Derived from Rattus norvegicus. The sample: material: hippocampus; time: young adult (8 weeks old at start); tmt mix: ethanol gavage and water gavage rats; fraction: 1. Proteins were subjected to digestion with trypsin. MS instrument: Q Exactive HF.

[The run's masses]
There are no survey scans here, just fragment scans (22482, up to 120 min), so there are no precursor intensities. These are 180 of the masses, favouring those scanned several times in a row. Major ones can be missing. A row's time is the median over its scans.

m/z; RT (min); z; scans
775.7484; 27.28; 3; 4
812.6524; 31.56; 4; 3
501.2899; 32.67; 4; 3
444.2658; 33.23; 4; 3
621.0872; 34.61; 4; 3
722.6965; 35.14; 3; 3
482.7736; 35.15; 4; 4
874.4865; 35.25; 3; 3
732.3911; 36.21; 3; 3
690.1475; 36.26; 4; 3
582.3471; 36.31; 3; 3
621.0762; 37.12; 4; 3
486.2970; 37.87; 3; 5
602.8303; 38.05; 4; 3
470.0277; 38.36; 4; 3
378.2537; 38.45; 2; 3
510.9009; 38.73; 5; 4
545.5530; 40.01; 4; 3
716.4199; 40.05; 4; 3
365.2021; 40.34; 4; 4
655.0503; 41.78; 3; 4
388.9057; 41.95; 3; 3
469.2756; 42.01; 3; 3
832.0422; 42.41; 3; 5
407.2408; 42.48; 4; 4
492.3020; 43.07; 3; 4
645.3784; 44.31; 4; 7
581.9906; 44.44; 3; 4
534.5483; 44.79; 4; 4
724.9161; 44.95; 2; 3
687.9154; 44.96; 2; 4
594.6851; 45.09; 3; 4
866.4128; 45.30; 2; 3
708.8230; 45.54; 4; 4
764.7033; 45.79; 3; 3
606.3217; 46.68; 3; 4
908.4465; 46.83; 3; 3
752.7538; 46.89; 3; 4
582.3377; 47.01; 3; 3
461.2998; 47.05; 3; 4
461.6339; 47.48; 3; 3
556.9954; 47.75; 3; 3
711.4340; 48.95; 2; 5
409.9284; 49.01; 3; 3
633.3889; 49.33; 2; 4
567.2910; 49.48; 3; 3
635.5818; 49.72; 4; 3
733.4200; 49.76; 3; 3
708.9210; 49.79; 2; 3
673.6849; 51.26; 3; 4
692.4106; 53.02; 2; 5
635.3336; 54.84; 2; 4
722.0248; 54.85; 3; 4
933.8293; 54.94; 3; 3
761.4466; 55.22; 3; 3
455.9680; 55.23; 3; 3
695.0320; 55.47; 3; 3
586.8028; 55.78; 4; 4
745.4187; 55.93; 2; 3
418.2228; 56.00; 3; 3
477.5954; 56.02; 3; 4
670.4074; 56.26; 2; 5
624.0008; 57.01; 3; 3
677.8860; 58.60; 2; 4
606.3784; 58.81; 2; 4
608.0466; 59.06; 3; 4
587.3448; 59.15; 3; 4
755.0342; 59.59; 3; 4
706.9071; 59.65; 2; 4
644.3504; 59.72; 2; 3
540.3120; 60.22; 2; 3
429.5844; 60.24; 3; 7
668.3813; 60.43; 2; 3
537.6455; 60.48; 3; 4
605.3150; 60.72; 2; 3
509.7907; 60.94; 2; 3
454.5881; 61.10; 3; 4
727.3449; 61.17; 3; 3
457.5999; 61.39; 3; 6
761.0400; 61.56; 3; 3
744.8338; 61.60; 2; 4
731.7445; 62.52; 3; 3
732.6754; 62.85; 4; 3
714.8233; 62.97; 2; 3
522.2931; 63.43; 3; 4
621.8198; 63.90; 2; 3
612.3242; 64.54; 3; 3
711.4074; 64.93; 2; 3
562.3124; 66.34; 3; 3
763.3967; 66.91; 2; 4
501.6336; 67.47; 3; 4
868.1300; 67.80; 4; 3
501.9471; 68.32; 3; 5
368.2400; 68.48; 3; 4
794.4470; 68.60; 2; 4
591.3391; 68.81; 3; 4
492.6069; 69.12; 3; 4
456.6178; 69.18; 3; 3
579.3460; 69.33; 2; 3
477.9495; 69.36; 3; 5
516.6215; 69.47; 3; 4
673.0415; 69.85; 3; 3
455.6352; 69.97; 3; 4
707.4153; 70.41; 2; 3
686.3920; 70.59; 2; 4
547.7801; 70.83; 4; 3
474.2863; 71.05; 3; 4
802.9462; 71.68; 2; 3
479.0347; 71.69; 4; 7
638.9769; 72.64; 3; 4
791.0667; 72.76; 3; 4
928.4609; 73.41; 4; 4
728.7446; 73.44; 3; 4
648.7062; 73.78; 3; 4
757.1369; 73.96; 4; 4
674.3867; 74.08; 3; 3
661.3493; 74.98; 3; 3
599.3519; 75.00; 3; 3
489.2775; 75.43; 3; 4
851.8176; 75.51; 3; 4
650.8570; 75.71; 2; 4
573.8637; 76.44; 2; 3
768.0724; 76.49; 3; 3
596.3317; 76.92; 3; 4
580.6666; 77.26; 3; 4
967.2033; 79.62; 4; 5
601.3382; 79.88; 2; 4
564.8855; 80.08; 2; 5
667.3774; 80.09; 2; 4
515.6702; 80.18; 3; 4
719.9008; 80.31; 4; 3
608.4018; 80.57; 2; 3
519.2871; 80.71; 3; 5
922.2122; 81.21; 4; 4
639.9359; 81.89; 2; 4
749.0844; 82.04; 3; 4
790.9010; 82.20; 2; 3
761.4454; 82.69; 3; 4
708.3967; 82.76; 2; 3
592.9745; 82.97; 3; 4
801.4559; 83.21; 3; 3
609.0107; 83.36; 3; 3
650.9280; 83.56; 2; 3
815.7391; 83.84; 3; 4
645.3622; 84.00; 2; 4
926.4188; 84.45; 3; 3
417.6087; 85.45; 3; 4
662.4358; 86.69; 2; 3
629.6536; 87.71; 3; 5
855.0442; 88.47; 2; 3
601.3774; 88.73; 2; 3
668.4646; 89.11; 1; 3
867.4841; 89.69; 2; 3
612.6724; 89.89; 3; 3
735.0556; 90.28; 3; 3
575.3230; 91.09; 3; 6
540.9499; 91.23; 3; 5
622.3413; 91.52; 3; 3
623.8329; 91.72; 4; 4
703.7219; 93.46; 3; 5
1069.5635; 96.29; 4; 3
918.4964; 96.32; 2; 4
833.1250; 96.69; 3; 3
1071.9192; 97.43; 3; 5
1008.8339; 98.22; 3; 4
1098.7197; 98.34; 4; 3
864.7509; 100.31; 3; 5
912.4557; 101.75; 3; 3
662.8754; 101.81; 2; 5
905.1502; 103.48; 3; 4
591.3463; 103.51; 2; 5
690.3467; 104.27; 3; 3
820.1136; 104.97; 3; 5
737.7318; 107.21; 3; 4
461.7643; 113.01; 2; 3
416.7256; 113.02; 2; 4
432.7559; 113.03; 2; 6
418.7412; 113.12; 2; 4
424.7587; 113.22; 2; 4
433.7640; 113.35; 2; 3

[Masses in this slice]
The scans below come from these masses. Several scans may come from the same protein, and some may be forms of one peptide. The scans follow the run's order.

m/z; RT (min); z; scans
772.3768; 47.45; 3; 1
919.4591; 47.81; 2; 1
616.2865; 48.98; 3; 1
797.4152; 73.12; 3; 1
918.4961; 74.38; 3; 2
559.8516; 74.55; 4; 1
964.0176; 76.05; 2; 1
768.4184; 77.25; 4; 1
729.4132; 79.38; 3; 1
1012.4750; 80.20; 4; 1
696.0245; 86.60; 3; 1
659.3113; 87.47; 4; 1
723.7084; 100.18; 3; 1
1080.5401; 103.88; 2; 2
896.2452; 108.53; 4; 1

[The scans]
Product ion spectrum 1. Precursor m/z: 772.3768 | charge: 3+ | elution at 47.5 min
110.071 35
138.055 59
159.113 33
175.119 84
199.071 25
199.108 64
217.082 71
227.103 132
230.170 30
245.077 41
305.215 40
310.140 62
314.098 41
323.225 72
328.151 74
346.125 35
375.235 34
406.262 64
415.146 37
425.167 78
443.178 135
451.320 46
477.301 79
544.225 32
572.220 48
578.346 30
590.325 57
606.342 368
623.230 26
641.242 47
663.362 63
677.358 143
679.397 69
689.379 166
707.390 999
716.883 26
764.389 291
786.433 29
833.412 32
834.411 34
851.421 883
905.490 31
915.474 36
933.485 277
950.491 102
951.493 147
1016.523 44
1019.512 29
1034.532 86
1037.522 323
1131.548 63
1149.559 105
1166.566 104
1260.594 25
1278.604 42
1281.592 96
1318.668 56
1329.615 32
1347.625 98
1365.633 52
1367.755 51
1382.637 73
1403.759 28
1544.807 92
Peptide matches:
* [+304.2071]-TAETPETDESVSSSNTSLR [firm]
Peaks accounted for:
110.071 35 unknown
138.055 59 unknown
159.113 33 unknown
175.119 84 y1
199.071 25 TD-H2O internal
199.108 64 TP internal
217.082 71 TD internal
227.103 132 PE internal
230.170 30 unknown
245.077 41 DE internal
305.215 40 tag ion
310.140 62 ETP-H2O internal
314.098 41 unknown
323.225 72 unknown
328.151 74 ETP internal
346.125 35 ETD internal
375.235 34 y3
406.262 64 b1
415.146 37 unknown
425.167 78 unknown
443.178 135 PETD internal
451.320 46 unknown
477.301 79 b2
544.225 32 unknown
572.220 48 PETDE internal
578.346 30 a3
590.325 57 y5
606.342 368 b3
623.230 26 unknown
641.242 47 unknown
663.362 63 unknown
677.358 143 y6
679.397 69 a4
689.379 166 b4-H2O
707.390 999 b4
716.883 26 unknown
764.389 291 y7
786.433 29 b5-H2O
833.412 32 y8-H2O
834.411 34 y8-H2O iso1
851.421 883 y8
905.490 31 a6
915.474 36 b6-H2O
933.485 277 b6
950.491 102 y9
951.493 147 unknown
1016.523 44 b7-H2O
1019.512 29 y10-H2O
1034.532 86 b7
1037.522 323 y10
1131.548 63 b8-H2O
1149.559 105 b8
1166.566 104 y11
1260.594 25 b9-H2O
1278.604 42 b9
1281.592 96 y12
1318.668 56 unknown
1329.615 32 unknown
1347.625 98 b10-H2O
1365.633 52 b10
1367.755 51 unknown
1382.637 73 y13
1403.759 28 unknown
1544.807 92 unknown

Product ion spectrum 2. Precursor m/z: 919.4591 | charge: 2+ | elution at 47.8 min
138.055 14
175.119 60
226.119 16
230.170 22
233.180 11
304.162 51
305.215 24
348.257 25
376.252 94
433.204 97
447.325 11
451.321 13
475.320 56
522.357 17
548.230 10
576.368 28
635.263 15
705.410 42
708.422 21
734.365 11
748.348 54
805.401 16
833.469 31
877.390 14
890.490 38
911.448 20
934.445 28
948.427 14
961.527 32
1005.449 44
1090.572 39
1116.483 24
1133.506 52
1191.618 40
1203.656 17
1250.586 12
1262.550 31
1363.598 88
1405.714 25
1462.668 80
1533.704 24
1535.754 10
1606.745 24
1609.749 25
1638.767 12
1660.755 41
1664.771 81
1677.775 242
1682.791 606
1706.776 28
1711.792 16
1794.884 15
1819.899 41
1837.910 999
Peptide matches:
* [+304.2071]-AVTEQGAELSN[+0.9840]EER [firm]
Peaks accounted for:
138.055 14 unknown
175.119 60 y1
226.119 16 unknown
230.170 22 unknown
233.180 11 unknown
304.162 51 y2
305.215 24 tag ion
348.257 25 a1
376.252 94 b1
433.204 97 y3
447.325 11 a2
451.321 13 unknown
475.320 56 b2
522.357 17 unknown
548.230 10 y4
576.368 28 b3
635.263 15 y5
705.410 42 b4
708.422 21 unknown
734.365 11 unknown
748.348 54 y6
805.401 16 unknown
833.469 31 b5
877.390 14 y7
890.490 38 b6
911.448 20 unknown
934.445 28 unknown
948.427 14 y8
961.527 32 b7
1005.449 44 y9
1090.572 39 b8
1116.483 24 y10-NH3
1133.506 52 y10
1191.618 40 unknown
1203.656 17 b9
1250.586 12 unknown
1262.550 31 y11
1363.598 88 y12
1405.714 25 b11
1462.668 80 y13
1533.704 24 unknown
1535.754 10 unknown
1606.745 24 unknown
1609.749 25 unknown
1638.767 12 unknown
1660.755 41 unknown
1664.771 81 unknown
1677.775 242 unknown
1682.791 606 unknown
1706.776 28 unknown
1711.792 16 unknown
1794.884 15 unknown
1819.899 41 unknown
1837.910 999 precursor

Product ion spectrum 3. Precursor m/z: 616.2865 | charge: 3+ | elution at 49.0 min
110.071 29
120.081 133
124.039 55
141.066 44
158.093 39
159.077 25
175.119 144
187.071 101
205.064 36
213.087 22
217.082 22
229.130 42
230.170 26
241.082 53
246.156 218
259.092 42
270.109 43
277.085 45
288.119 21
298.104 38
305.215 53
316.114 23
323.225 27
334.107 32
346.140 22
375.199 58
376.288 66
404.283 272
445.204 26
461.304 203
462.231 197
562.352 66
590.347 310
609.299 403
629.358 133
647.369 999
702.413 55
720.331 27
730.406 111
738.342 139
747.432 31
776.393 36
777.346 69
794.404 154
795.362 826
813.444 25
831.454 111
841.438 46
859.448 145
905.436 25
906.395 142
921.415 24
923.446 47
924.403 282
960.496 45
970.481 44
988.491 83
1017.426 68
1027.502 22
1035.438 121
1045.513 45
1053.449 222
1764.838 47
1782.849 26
Peptide matches:
* [+304.2071]-VGEGM[+15.9949]EEGEFSEAR [firm]
Peaks accounted for:
110.071 29 unknown
120.081 133 imm(F)
124.039 55 unknown
141.066 44 unknown
158.093 39 y1-NH3
159.077 25 GE-CO internal
175.119 144 y1
187.071 101 GE internal
205.064 36 GM[+15.9949] internal
213.087 22 unknown
217.082 22 SE internal
229.130 42 y2-NH3
230.170 26 unknown
241.082 53 EE-H2O internal
246.156 218 y2
259.092 42 EE internal
270.109 43 SEA-H2O internal
277.085 45 M[+15.9949]E internal
288.119 21 SEA internal
298.104 38 EEG-H2O internal
305.215 53 tag ion
316.114 23 EEG internal
323.225 27 unknown
334.107 32 EGM[+15.9949] internal
346.140 22 unknown
375.199 58 y3
376.288 66 a1
404.283 272 b1
445.204 26 y4-NH3
461.304 203 b2
462.231 197 y4
562.352 66 a3
590.347 310 b3
609.299 403 y5
629.358 133 b4-H2O
647.369 999 b4
702.413 55 unknown
720.331 27 y6-H2O
730.406 111 b5-CH4SO
738.342 139 y6
747.432 31 unknown
776.393 36 b5-H2O
777.346 69 y7-H2O
794.404 154 b5
795.362 826 y7
813.444 25 unknown
831.454 111 unknown
841.438 46 unknown
859.448 145 b6-CH4SO
905.436 25 b6-H2O
906.395 142 y8-H2O
921.415 24 unknown
923.446 47 b6
924.403 282 y8
960.496 45 unknown
970.481 44 unknown
988.491 83 b7-CH4SO
1017.426 68 unknown
1027.502 22 unknown
1035.438 121 y9-H2O
1045.513 45 b8-CH4SO
1053.449 222 y9
1764.838 47 unknown
1782.849 26 unknown

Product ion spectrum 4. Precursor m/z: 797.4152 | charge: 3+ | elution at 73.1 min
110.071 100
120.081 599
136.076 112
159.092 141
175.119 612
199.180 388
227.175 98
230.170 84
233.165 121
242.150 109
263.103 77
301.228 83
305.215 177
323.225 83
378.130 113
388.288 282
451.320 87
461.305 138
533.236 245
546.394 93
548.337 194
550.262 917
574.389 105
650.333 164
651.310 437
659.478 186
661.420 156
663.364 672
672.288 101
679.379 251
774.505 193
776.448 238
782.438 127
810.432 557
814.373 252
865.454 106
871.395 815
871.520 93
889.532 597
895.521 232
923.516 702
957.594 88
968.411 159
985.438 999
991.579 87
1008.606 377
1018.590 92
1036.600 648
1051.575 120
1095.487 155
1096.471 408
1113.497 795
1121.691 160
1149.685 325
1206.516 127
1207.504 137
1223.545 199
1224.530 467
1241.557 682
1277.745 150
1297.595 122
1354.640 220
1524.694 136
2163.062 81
Peptide matches:
* LIK[+304.2071]DDFLQQNGYTPYDR [firm]
Peaks accounted for:
110.071 100 unknown
120.081 599 imm(F)
136.076 112 imm(Y)
159.092 141 unknown
175.119 612 y1
199.180 388 a2
227.175 98 b2
230.170 84 unknown
233.165 121 unknown
242.150 109 LQ internal
263.103 77 DF internal
301.228 83 unknown
305.215 177 tag ion
323.225 83 unknown
378.130 113 DDF internal
388.288 282 unknown
451.320 87 unknown
461.305 138 unknown
533.236 245 y4-NH3
546.394 93 IK[+304.2071] internal
548.337 194 K[+304.2071]D internal
550.262 917 y4
574.389 105 unknown
650.333 164 unknown
651.310 437 y5
659.478 186 b3
661.420 156 IK[+304.2071]D internal
663.364 672 K[+304.2071]DD internal
672.288 101 unknown
679.379 251 unknown
774.505 193 b4
776.448 238 IK[+304.2071]DD internal
782.438 127 unknown
810.432 557 K[+304.2071]DDF internal
814.373 252 y6
865.454 106 unknown
871.395 815 y7
871.520 93 b5-H2O
889.532 597 b5
895.521 232 unknown
923.516 702 unknown
957.594 88 unknown
968.411 159 y8-NH3
985.438 999 y8
991.579 87 unknown
1008.606 377 a6
1018.590 92 b6-H2O
1036.600 648 b6
1051.575 120 unknown
1095.487 155 y9-H2O
1096.471 408 y9-NH3
1113.497 795 y9
1121.691 160 a7
1149.685 325 b7
1206.516 127 unknown
1207.504 137 unknown
1223.545 199 y10-H2O
1224.530 467 y10-NH3
1241.557 682 y10
1277.745 150 b8
1297.595 122 unknown
1354.640 220 y11
1524.694 136 unknown
2163.062 81 unknown

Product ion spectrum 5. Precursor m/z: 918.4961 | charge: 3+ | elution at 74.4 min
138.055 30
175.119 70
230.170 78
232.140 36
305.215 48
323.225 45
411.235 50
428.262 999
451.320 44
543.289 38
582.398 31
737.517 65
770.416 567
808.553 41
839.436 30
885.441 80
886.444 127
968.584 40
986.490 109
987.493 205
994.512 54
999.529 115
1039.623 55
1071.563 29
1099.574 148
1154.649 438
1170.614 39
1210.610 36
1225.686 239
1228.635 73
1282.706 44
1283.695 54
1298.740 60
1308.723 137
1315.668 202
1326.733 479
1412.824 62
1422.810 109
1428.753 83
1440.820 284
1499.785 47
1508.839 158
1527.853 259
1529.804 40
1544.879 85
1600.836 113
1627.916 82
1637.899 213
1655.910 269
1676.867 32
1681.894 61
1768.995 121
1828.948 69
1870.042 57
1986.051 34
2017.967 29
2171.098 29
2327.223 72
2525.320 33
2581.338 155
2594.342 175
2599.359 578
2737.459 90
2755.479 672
Peptide matches:
* [+304.2071]-K[+304.2071]AC[+57.0215]ADATLSQITN[+0.9840]NIDPVGR [firm]
Peaks accounted for:
138.055 30 unknown
175.119 70 y1
230.170 78 unknown
232.140 36 y2
305.215 48 tag ion
323.225 45 unknown
411.235 50 y4-NH3
428.262 999 y4
451.320 44 unknown
543.289 38 y5
582.398 31 unknown
737.517 65 b1
770.416 567 y7
808.553 41 b2
839.436 30 unknown
885.441 80 y8
886.444 127 unknown
968.584 40 b3
986.490 109 y9
987.493 205 unknown
994.512 54 unknown
999.529 115 unknown
1039.623 55 b4
1071.563 29 unknown
1099.574 148 y10
1154.649 438 b5
1170.614 39 unknown
1210.610 36 y11-NH3
1225.686 239 b6
1228.635 73 unknown
1282.706 44 unknown
1283.695 54 unknown
1298.740 60 a7
1308.723 137 b7-H2O
1315.668 202 unknown
1326.733 479 b7
1412.824 62 unknown
1422.810 109 unknown
1428.753 83 unknown
1440.820 284 unknown
1499.785 47 unknown
1508.839 158 b9-H2O
1527.853 259 unknown
1529.804 40 unknown
1544.879 85 unknown
1600.836 113 unknown
1627.916 82 unknown
1637.899 213 unknown
1655.910 269 unknown
1676.867 32 unknown
1681.894 61 unknown
1768.995 121 unknown
1828.948 69 unknown
1870.042 57 unknown
1986.051 34 unknown
2017.967 29 unknown
2171.098 29 unknown
2327.223 72 unknown
2525.320 33 unknown
2581.338 155 unknown
2594.342 175 unknown
2599.359 578 unknown
2737.459 90 unknown
2755.479 672 unknown

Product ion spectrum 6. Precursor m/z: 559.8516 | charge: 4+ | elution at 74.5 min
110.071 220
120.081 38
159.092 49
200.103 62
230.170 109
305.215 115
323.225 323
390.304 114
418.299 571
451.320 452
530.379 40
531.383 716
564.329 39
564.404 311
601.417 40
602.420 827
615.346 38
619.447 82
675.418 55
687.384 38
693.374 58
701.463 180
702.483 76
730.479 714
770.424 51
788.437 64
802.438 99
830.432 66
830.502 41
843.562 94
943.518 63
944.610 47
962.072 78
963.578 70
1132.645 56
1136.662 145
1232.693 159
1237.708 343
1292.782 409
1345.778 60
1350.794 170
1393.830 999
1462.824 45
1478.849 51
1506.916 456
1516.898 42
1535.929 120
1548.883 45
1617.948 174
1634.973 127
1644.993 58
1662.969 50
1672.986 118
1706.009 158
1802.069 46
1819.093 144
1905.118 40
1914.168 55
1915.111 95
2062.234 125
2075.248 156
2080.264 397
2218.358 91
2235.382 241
Peptide matches:
* [+304.2071]-LLAAGE[-18.0106]K[+304.2071]QSLSPK[+304.2071] [tentative]
* [+304.2071]-LLAAGEK[+304.2071]QSLS[-18.0106]PK[+304.2071] [speculative]
* [+304.2071]-LLAAGEK[+304.2071]QS[-18.0106]LSPK[+304.2071] [speculative]
Positional isomers that this scan does not fully resolve.
Peaks accounted for (top candidate):
110.071 220 unknown
120.081 38 unknown
159.092 49 unknown
200.103 62 AAG internal
230.170 109 unknown
305.215 115 tag ion
323.225 323 unknown
390.304 114 a1
418.299 571 b1
451.320 452 y1
530.379 40 unknown
531.383 716 b2
564.329 39 unknown
564.404 311 unknown
601.417 40 unknown
602.420 827 b3
615.346 38 unknown
619.447 82 unknown
675.418 55 unknown
687.384 38 unknown
693.374 58 unknown
701.463 180 unknown
702.483 76 a5
730.479 714 b5
770.424 51 unknown
788.437 64 unknown
802.438 99 unknown
830.432 66 unknown
830.502 41 unknown
843.562 94 unknown
943.518 63 unknown
944.610 47 unknown
962.072 78 unknown
963.578 70 y6
1132.645 56 unknown
1136.662 145 unknown
1232.693 159 unknown
1237.708 343 unknown
1292.782 409 unknown
1345.778 60 unknown
1350.794 170 unknown
1393.830 999 unknown
1462.824 45 unknown
1478.849 51 unknown
1506.916 456 y8
1516.898 42 unknown
1535.929 120 unknown
1548.883 45 unknown
1617.948 174 y10-NH3
1634.973 127 y10
1644.993 58 unknown
1662.969 50 unknown
1672.986 118 unknown
1706.009 158 y11
1802.069 46 y12-NH3
1819.093 144 y12
1905.118 40 unknown
1914.168 55 unknown
1915.111 95 unknown
2062.234 125 unknown
2075.248 156 unknown
2080.264 397 unknown
2218.358 91 unknown
2235.382 241 unknown

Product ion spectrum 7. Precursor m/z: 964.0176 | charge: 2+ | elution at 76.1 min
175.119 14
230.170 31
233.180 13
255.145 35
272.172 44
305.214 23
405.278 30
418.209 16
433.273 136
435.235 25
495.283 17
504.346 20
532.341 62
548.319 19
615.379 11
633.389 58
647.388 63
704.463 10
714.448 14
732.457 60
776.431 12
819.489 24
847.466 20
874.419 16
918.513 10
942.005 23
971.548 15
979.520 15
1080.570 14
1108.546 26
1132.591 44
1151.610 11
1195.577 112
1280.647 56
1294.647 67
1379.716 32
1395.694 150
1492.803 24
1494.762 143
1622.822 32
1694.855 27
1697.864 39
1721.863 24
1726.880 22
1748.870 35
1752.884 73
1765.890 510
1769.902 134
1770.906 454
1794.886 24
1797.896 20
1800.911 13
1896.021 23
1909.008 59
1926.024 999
Peptide matches:
* [+304.2071]-QVTVSC[+57.0215]TAEVLYPR [firm]
Peaks accounted for:
175.119 14 y1
230.170 31 unknown
233.180 13 unknown
255.145 35 y2-NH3
272.172 44 y2
305.214 23 tag ion
405.278 30 a1
418.209 16 y3-NH3
433.273 136 b1
435.235 25 y3
495.283 17 unknown
504.346 20 a2
532.341 62 b2
548.319 19 y4
615.379 11 b3-H2O
633.389 58 b3
647.388 63 y5
704.463 10 a4
714.448 14 b4-H2O
732.457 60 b4
776.431 12 y6
819.489 24 b5
847.466 20 y7
874.419 16 unknown
918.513 10 unknown
942.005 23 unknown
971.548 15 unknown
979.520 15 b6
1080.570 14 b7
1108.546 26 y9
1132.591 44 unknown
1151.610 11 b8
1195.577 112 y10
1280.647 56 b9
1294.647 67 y11
1379.716 32 b10
1395.694 150 y12
1492.803 24 b11
1494.762 143 y13
1622.822 32 unknown
1694.855 27 unknown
1697.864 39 unknown
1721.863 24 unknown
1726.880 22 unknown
1748.870 35 unknown
1752.884 73 unknown
1765.890 510 unknown
1769.902 134 unknown
1770.906 454 unknown
1794.886 24 unknown
1797.896 20 unknown
1800.911 13 unknown
1896.021 23 unknown
1909.008 59 unknown
1926.024 999 unknown

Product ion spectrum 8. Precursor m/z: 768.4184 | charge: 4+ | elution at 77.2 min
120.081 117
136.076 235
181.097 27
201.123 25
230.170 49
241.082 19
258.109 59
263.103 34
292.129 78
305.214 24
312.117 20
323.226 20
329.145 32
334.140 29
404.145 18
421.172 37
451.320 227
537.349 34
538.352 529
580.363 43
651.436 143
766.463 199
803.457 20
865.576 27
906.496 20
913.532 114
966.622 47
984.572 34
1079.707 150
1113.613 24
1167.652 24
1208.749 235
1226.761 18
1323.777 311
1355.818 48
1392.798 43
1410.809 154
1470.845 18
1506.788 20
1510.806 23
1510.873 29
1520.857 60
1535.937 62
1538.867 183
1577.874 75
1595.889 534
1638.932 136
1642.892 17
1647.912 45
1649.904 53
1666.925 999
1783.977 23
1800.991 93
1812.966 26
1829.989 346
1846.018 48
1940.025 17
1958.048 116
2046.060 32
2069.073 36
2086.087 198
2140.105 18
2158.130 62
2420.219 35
Peptide matches:
* [+304.2071]-K[+304.2071]QTIEN[+0.9840]SQGAYQEAFDISK[+304.2071] [firm]
Peaks accounted for:
120.081 117 imm(F)
136.076 235 imm(Y)
181.097 27 unknown
201.123 25 IS internal
230.170 49 unknown
241.082 19 unknown
258.109 59 QE internal
263.103 34 FD internal
292.129 78 YQ internal
305.214 24 tag ion
312.117 20 unknown
323.226 20 unknown
329.145 32 QEA internal
334.140 29 AFD internal
404.145 18 unknown
421.172 37 YQE internal
451.320 227 y1
537.349 34 unknown
538.352 529 y2
580.363 43 unknown
651.436 143 y3
766.463 199 y4
803.457 20 unknown
865.576 27 b2
906.496 20 b11-H2O++
913.532 114 y5
966.622 47 b3
984.572 34 y6
1079.707 150 b4
1113.613 24 y7
1167.652 24 unknown
1208.749 235 b5
1226.761 18 unknown
1323.777 311 b6
1355.818 48 unknown
1392.798 43 b7-H2O
1410.809 154 b7
1470.845 18 unknown
1506.788 20 unknown
1510.806 23 unknown
1510.873 29 a8
1520.857 60 b8-H2O
1535.937 62 unknown
1538.867 183 b8
1577.874 75 b9-H2O
1595.889 534 b9
1638.932 136 a10
1642.892 17 unknown
1647.912 45 unknown
1649.904 53 b10-NH3
1666.925 999 b10
1783.977 23 unknown
1800.991 93 unknown
1812.966 26 b11-NH3
1829.989 346 b11
1846.018 48 unknown
1940.025 17 b12-H2O
1958.048 116 b12
2046.060 32 unknown
2069.073 36 b13-H2O
2086.087 198 unknown
2140.105 18 b14-H2O
2158.130 62 b14
2420.219 35 b16

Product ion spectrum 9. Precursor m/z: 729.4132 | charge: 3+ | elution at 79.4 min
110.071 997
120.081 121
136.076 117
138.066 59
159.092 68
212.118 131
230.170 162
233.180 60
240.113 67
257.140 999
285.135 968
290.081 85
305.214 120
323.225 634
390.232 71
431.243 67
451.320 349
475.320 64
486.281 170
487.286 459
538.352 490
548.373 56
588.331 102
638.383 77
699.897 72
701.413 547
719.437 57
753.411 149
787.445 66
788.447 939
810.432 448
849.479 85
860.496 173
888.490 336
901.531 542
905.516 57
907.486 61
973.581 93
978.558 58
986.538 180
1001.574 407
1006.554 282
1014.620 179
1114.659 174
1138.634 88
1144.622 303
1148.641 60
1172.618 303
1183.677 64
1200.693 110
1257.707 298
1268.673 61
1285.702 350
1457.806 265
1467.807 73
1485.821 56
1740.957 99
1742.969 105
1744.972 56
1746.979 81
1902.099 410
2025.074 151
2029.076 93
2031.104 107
Peptide matches:
* [+304.2071]-HFPSVNWLISYSK[+304.2071] [firm]
Peaks accounted for:
110.071 997 imm(H)
120.081 121 imm(F)
136.076 117 imm(Y)
138.066 59 unknown
159.092 68 imm(W)
212.118 131 unknown
230.170 162 unknown
233.180 60 unknown
240.113 67 unknown
257.140 999 unknown
285.135 968 unknown
290.081 85 unknown
305.214 120 tag ion
323.225 634 unknown
390.232 71 unknown
431.243 67 unknown
451.320 349 y1
475.320 64 unknown
486.281 170 unknown
487.286 459 unknown
538.352 490 y2
548.373 56 unknown
588.331 102 unknown
638.383 77 unknown
699.897 72 b9++
701.413 547 y3
719.437 57 unknown
753.411 149 unknown
787.445 66 unknown
788.447 939 y4
810.432 448 unknown
849.479 85 unknown
860.496 173 unknown
888.490 336 unknown
901.531 542 y5
905.516 57 unknown
907.486 61 unknown
973.581 93 unknown
978.558 58 unknown
986.538 180 b6
1001.574 407 unknown
1006.554 282 unknown
1014.620 179 y6
1114.659 174 unknown
1138.634 88 unknown
1144.622 303 a7
1148.641 60 unknown
1172.618 303 b7
1183.677 64 y7-NH3
1200.693 110 y7
1257.707 298 a8
1268.673 61 b8-NH3
1285.702 350 b8
1457.806 265 unknown
1467.807 73 b10-H2O
1485.821 56 b10
1740.957 99 unknown
1742.969 105 unknown
1744.972 56 y12
1746.979 81 unknown
1902.099 410 unknown
2025.074 151 unknown
2029.076 93 unknown
2031.104 107 unknown

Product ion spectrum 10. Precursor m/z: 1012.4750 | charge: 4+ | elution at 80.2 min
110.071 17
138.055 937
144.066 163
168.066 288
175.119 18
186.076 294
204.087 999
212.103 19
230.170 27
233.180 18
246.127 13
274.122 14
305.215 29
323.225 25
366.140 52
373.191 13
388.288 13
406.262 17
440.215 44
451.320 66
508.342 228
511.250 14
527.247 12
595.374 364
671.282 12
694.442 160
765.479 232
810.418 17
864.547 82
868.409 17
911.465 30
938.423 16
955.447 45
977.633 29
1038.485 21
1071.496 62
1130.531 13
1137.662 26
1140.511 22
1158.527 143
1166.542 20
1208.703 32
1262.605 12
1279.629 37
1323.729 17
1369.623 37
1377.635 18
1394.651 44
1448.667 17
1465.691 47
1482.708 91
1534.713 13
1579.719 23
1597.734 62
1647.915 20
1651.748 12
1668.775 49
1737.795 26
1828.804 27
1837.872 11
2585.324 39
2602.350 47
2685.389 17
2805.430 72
Peptide matches:
* [+304.2071]-TNSTC[+57.0215]SPNLDAC[+57.0215]LVAVSGK[+304.2071], glycosylated (about 1445 Da of glycan, composition uncertain) [good]
Peaks accounted for:
110.071 17 unknown
138.055 937 HexNAc fragment
144.066 163 HexNAc fragment
168.066 288 HexNAc-2H2O
175.119 18 unknown
186.076 294 HexNAc-H2O
204.087 999 HexNAc
212.103 19 PN internal
230.170 27 unknown
233.180 18 unknown
246.127 13 C[+57.0215]L-CO internal
274.122 14 C[+57.0215]L internal
305.215 29 tag ion
323.225 25 unknown
366.140 52 HexHexNAc
373.191 13 C[+57.0215]LV internal
388.288 13 unknown
406.262 17 b1
440.215 44 PNLD internal
451.320 66 y1
508.342 228 y2
511.250 14 PNLDA internal
527.247 12 unknown
595.374 364 y3
671.282 12 PNLDAC[+57.0215] internal
694.442 160 y4
765.479 232 y5
810.418 17 unknown
864.547 82 y6
868.409 17 b5
911.465 30 unknown
938.423 16 b6-NH3
955.447 45 b6
977.633 29 y7
1038.485 21 unknown
1071.496 62 unknown
1130.531 13 unknown
1137.662 26 y8
1140.511 22 unknown
1158.527 143 unknown
1166.542 20 b8
1208.703 32 y9
1262.605 12 b9-NH3
1279.629 37 b9
1323.729 17 y10
1369.623 37 unknown
1377.635 18 b10-NH3
1394.651 44 b10
1448.667 17 b11-NH3
1465.691 47 b11
1482.708 91 unknown
1534.713 13 unknown
1579.719 23 unknown
1597.734 62 unknown
1647.915 20 y13
1651.748 12 unknown
1668.775 49 unknown
1737.795 26 unknown
1828.804 27 unknown
1837.872 11 b14
2585.324 39 unknown
2602.350 47 Y0
2685.389 17 unknown
2805.430 72 Y1

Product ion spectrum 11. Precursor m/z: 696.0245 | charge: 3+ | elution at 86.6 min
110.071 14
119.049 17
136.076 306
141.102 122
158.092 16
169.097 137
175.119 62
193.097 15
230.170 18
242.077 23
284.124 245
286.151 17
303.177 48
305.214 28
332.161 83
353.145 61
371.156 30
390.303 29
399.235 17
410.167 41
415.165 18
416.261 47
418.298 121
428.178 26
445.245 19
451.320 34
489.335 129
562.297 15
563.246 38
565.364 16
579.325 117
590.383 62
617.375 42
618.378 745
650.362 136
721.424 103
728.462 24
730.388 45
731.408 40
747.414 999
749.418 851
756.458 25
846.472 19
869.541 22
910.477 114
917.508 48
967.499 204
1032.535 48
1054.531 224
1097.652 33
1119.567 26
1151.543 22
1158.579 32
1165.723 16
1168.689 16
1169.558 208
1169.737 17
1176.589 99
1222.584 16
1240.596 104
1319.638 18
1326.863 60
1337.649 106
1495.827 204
Peptide matches:
* [+304.2071]-LAEMPADSGYPAYLGAR [firm]
Peaks accounted for:
110.071 14 unknown
119.049 17 unknown
136.076 306 imm(Y)
141.102 122 PA-CO internal
158.092 16 y1-NH3
169.097 137 PA internal
175.119 62 y1
193.097 15 unknown
230.170 18 unknown
242.077 23 unknown
284.124 245 PAD internal
286.151 17 y3-NH3
303.177 48 y3
305.214 28 tag ion
332.161 83 YPA internal
353.145 61 unknown
371.156 30 PADS internal
390.303 29 a1
399.235 17 y4-NH3
410.167 41 unknown
415.165 18 MPAD internal
416.261 47 y4
418.298 121 b1
428.178 26 PADSG internal
445.245 19 PAYL internal
451.320 34 unknown
489.335 129 b2
562.297 15 y5-NH3
563.246 38 unknown
565.364 16 unknown
579.325 117 y5
590.383 62 a3
617.375 42 unknown
618.378 745 b3
650.362 136 y6
721.424 103 a4
728.462 24 unknown
730.388 45 y7-NH3
731.408 40 b4-H2O
747.414 999 y7
749.418 851 b4
756.458 25 unknown
846.472 19 b5
869.541 22 unknown
910.477 114 y8
917.508 48 b6
967.499 204 y9
1032.535 48 b7
1054.531 224 y10
1097.652 33 unknown
1119.567 26 b8
1151.543 22 y11-H2O
1158.579 32 b9-H2O
1165.723 16 unknown
1168.689 16 unknown
1169.558 208 y11
1169.737 17 unknown
1176.589 99 b9
1222.584 16 y12-H2O
1240.596 104 y12
1319.638 18 y13-H2O
1326.863 60 unknown
1337.649 106 y13
1495.827 204 unknown

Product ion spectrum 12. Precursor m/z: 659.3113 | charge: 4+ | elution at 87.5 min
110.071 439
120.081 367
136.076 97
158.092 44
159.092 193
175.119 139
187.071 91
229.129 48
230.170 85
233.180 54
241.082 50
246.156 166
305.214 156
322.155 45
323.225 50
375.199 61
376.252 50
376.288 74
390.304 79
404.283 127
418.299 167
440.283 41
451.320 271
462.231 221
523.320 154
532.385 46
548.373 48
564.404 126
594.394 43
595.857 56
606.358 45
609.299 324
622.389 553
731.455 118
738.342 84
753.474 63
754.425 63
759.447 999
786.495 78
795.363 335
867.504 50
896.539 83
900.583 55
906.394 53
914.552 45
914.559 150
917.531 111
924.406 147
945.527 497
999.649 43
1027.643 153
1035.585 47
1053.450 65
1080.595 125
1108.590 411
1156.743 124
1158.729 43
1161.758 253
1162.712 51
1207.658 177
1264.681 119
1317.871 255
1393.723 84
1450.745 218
Compared with scan 3, the neutral mass is about 787.38 Da heavier. Shared peaks include that scan's y2, y3, y4, y5, y6, y7, y8 and y9.
Peptide matches:
* [+304.2071]-AFVHWYVGEGMEEGEFSEAR [firm]
Peaks accounted for:
110.071 439 imm(H)
120.081 367 imm(F)
136.076 97 imm(Y)
158.092 44 y1-NH3
159.092 193 imm(W)
175.119 139 y1
187.071 91 GE internal
229.129 48 y2-NH3
230.170 85 unknown
233.180 54 unknown
241.082 50 unknown
246.156 166 y2
305.214 156 tag ion
322.155 45 unknown
323.225 50 unknown
375.199 61 y3
376.252 50 b1
376.288 74 unknown
390.304 79 unknown
404.283 127 unknown
418.299 167 unknown
440.283 41 unknown
451.320 271 unknown
462.231 221 y4
523.320 154 b2
532.385 46 unknown
548.373 48 unknown
564.404 126 unknown
594.394 43 a3
595.857 56 unknown
606.358 45 unknown
609.299 324 y5
622.389 553 b3
731.455 118 a4
738.342 84 y6
753.474 63 unknown
754.425 63 unknown
759.447 999 b4
786.495 78 unknown
795.363 335 y7
867.504 50 unknown
896.539 83 unknown
900.583 55 unknown
906.394 53 y8-H2O
914.552 45 unknown
914.559 150 unknown
917.531 111 a5
924.406 147 y8
945.527 497 b5
999.649 43 unknown
1027.643 153 unknown
1035.585 47 unknown
1053.450 65 y9
1080.595 125 a6
1108.590 411 b6
1156.743 124 unknown
1158.729 43 unknown
1161.758 253 unknown
1162.712 51 unknown
1207.658 177 b7
1264.681 119 b8
1317.871 255 unknown
1393.723 84 b9
1450.745 218 b10

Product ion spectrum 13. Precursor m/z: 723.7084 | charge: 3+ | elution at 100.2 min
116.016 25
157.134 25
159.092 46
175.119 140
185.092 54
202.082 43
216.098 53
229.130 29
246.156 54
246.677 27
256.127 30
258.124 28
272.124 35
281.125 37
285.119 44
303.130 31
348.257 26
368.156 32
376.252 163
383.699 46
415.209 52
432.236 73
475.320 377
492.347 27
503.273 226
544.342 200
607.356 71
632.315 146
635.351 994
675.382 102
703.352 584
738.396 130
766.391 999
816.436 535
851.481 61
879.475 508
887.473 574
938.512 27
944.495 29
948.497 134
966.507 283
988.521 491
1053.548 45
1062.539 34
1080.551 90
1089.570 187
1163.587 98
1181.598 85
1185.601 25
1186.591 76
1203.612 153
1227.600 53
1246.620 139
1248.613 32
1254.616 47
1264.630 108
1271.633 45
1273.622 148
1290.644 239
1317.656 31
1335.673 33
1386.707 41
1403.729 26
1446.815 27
Peptide matches:
* [+304.2071]-AVC[+57.0215]MLSNTTAIAEAWAR [firm]
Peaks accounted for:
116.016 25 unknown
157.134 25 unknown
159.092 46 imm(W)
175.119 140 y1
185.092 54 unknown
202.082 43 SN internal
216.098 53 NT internal
229.130 29 y2-NH3
246.156 54 y2
246.677 27 unknown
256.127 30 unknown
258.124 28 AW internal
272.124 35 AEA internal
281.125 37 unknown
285.119 44 SNT-H2O internal
303.130 31 SNT internal
348.257 26 a1
368.156 32 unknown
376.252 163 b1
383.699 46 unknown
415.209 52 y3-NH3
432.236 73 y3
475.320 377 b2
492.347 27 unknown
503.273 226 y4
544.342 200 unknown
607.356 71 a3
632.315 146 y5
635.351 994 b3
675.382 102 unknown
703.352 584 y6
738.396 130 a4
766.391 999 b4
816.436 535 y7
851.481 61 a5
879.475 508 b5
887.473 574 y8
938.512 27 a6
944.495 29 unknown
948.497 134 b6-H2O
966.507 283 b6
988.521 491 y9
1053.548 45 unknown
1062.539 34 b7-H2O
1080.551 90 b7
1089.570 187 y10
1163.587 98 b8-H2O
1181.598 85 b8
1185.601 25 y11-H2O
1186.591 76 y11-NH3
1203.612 153 y11
1227.600 53 unknown
1246.620 139 unknown
1248.613 32 unknown
1254.616 47 unknown
1264.630 108 b9-H2O
1271.633 45 unknown
1273.622 148 y12-NH3
1290.644 239 y12
1317.656 31 unknown
1335.673 33 b10-H2O
1386.707 41 y13-NH3
1403.729 26 y13
1446.815 27 unknown

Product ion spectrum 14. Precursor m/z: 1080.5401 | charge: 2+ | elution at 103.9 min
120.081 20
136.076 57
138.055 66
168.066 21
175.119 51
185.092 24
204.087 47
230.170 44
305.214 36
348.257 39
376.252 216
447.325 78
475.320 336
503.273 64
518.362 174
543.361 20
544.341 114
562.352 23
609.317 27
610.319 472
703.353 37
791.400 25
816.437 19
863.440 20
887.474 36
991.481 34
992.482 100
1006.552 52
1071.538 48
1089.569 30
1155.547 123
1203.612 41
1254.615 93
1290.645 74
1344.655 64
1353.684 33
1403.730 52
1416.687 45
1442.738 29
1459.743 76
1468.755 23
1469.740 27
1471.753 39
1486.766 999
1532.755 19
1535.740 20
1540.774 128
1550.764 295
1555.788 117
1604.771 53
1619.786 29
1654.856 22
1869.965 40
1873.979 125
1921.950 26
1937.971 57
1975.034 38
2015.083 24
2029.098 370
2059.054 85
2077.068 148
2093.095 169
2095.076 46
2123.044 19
Compared with scan 13, the neutral mass is about 9.04 Da lighter. Shared peaks include that scan's y4, y6, y7, y8, y10, y11, y12 and y13.
Peptide matches:
* [+304.2071]-AVC[+47.9847]MLSNTTAIAEAWAR [fair]
Peaks accounted for:
120.081 20 unknown
136.076 57 unknown
138.055 66 unknown
168.066 21 unknown
175.119 51 y1
185.092 24 unknown
204.087 47 unknown
230.170 44 unknown
305.214 36 tag ion
348.257 39 a1
376.252 216 b1
447.325 78 a2
475.320 336 b2
503.273 64 y4
518.362 174 unknown
543.361 20 unknown
544.341 114 unknown
562.352 23 unknown
609.317 27 unknown
610.319 472 unknown
703.353 37 y6
791.400 25 unknown
816.437 19 y7
863.440 20 unknown
887.474 36 y8
991.481 34 unknown
992.482 100 unknown
1006.552 52 unknown
1071.538 48 precursor-H2O++
1089.569 30 y10
1155.547 123 unknown
1203.612 41 y11
1254.615 93 unknown
1290.645 74 y12
1344.655 64 b10
1353.684 33 unknown
1403.730 52 y13
1416.687 45 unknown
1442.738 29 unknown
1459.743 76 unknown
1468.755 23 unknown
1469.740 27 unknown
1471.753 39 unknown
1486.766 999 unknown
1532.755 19 unknown
1535.740 20 unknown
1540.774 128 unknown
1550.764 295 unknown
1555.788 117 unknown
1604.771 53 unknown
1619.786 29 unknown
1654.856 22 unknown
1869.965 40 unknown
1873.979 125 unknown
1921.950 26 unknown
1937.971 57 unknown
1975.034 38 unknown
2015.083 24 unknown
2029.098 370 unknown
2059.054 85 unknown
2077.068 148 unknown
2093.095 169 unknown
2095.076 46 unknown
2123.044 19 unknown

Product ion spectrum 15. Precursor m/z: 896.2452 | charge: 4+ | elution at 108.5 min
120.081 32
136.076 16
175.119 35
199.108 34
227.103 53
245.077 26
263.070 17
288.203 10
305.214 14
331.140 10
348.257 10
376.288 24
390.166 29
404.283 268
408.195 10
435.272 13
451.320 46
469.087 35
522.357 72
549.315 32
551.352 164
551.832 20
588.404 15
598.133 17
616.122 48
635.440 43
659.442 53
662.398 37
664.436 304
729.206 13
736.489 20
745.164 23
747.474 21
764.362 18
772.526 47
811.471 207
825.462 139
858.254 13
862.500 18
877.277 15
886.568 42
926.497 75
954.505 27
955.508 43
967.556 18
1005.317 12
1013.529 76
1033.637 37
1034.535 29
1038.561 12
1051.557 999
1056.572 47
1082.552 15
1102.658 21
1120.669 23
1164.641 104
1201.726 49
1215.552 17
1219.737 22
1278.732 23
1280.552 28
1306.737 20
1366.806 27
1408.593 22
Peptide matches:
* [+304.2071]-LGLALNFSVFYYEILNNPELAC[+57.0215]TLAK[+304.2071] [firm]
Peaks accounted for:
120.081 32 imm(F)
136.076 16 imm(Y)
175.119 35 unknown
199.108 34 unknown
227.103 53 unknown
245.077 26 unknown
263.070 17 unknown
288.203 10 unknown
305.214 14 tag ion
331.140 10 unknown
348.257 10 unknown
376.288 24 unknown
390.166 29 unknown
404.283 268 unknown
408.195 10 unknown
435.272 13 unknown
451.320 46 y1
469.087 35 unknown
522.357 72 y2
549.315 32 unknown
551.352 164 unknown
551.832 20 unknown
588.404 15 b3
598.133 17 unknown
616.122 48 unknown
635.440 43 y3
659.442 53 b4
662.398 37 unknown
664.436 304 unknown
729.206 13 unknown
736.489 20 y4
745.164 23 unknown
747.474 21 unknown
764.362 18 unknown
772.526 47 b5
811.471 207 unknown
825.462 139 unknown
858.254 13 unknown
862.500 18 unknown
877.277 15 unknown
886.568 42 b6
926.497 75 unknown
954.505 27 unknown
955.508 43 unknown
967.556 18 y6
1005.317 12 unknown
1013.529 76 unknown
1033.637 37 b7
1034.535 29 unknown
1038.561 12 unknown
1051.557 999 unknown
1056.572 47 unknown
1082.552 15 unknown
1102.658 21 b8-H2O
1120.669 23 b8
1164.641 104 unknown
1201.726 49 b9-H2O
1215.552 17 unknown
1219.737 22 b9
1278.732 23 unknown
1280.552 28 unknown
1306.737 20 y9
1366.806 27 b10
1408.593 22 unknown

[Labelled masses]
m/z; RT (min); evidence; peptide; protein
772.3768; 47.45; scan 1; [+304.2071]-TAETPETDESVSSSNTSLR; Mast4
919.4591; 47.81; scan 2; [+304.2071]-AVTEQGAELSN[+0.9840]EER; Ywhaq
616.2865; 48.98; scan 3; [+304.2071]-VGEGM[+15.9949]EEGEFSEAR; Tuba1a (or a close relative)
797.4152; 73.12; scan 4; LIK[+304.2071]DDFLQQNGYTPYDR; Atp6v1a
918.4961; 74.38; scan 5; [+304.2071]-K[+304.2071]AC[+57.0215]ADATLSQITN[+0.9840]NIDPVGR; Gnb1
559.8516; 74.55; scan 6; [+304.2071]-LLAAGE[-18.0106]K[+304.2071]QSLSPK[+304.2071] (site uncertain); Mast4
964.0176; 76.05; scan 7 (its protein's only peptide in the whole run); [+304.2071]-QVTVSC[+57.0215]TAEVLYPR; Lxn (rests on one peptide)
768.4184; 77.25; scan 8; [+304.2071]-K[+304.2071]QTIEN[+0.9840]SQGAYQEAFDISK[+304.2071]; Ywhaq
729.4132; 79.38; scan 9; [+304.2071]-HFPSVNWLISYSK[+304.2071]; Atp6v1a
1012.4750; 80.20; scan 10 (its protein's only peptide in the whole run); [+304.2071]-TNSTC[+57.0215]SPNLDAC[+57.0215]LVAVSGK[+304.2071] carrying about 1445 Da of N-glycan of unsettled composition; Cd59 (rests on one peptide)
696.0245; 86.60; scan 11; [+304.2071]-LAEMPADSGYPAYLGAR; Atp6v1a
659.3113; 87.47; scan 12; [+304.2071]-AFVHWYVGEGMEEGEFSEAR; Tuba1a (or a close relative)
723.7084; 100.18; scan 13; [+304.2071]-AVC[+57.0215]MLSNTTAIAEAWAR; Tuba1a (or a close relative)
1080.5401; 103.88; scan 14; [+304.2071]-AVC[+47.9847]MLSNTTAIAEAWAR (uncertain); Tuba1a (or a close relative), if the peptide is right
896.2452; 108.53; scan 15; [+304.2071]-LGLALNFSVFYYEILNNPELAC[+57.0215]TLAK[+304.2071]; Ywhaq

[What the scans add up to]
- Scans 1 and 6: 2 peptides of non-specific serine/threonine protein kinase (Mast4, A0ABK0M1X8). These scans cover residues 577-595 and 2359-2371 of its 2654 residues.
- Scans 2, 8 and 15: 3 peptides of 14-3-3 protein theta (Ywhaq, P68255). These scans cover residues 28-41, 139-157 and 168-193 of its 245 residues.
- Scans 3, 12 and 13: 3 peptides of Tubulin alpha-1A chain (Tuba1a, P68370). These scans cover residues 374-390 and 403-422 of its 451 residues. Each could also come from a close relative. Scan 14 may belong here too.
- Scans 4, 9 and 11: 3 peptides of V-type proton ATPase catalytic subunit A (Atp6v1a, A0A1W2Q641). These scans cover residues 411-427, 490-502 and 560-576 of its 663 residues.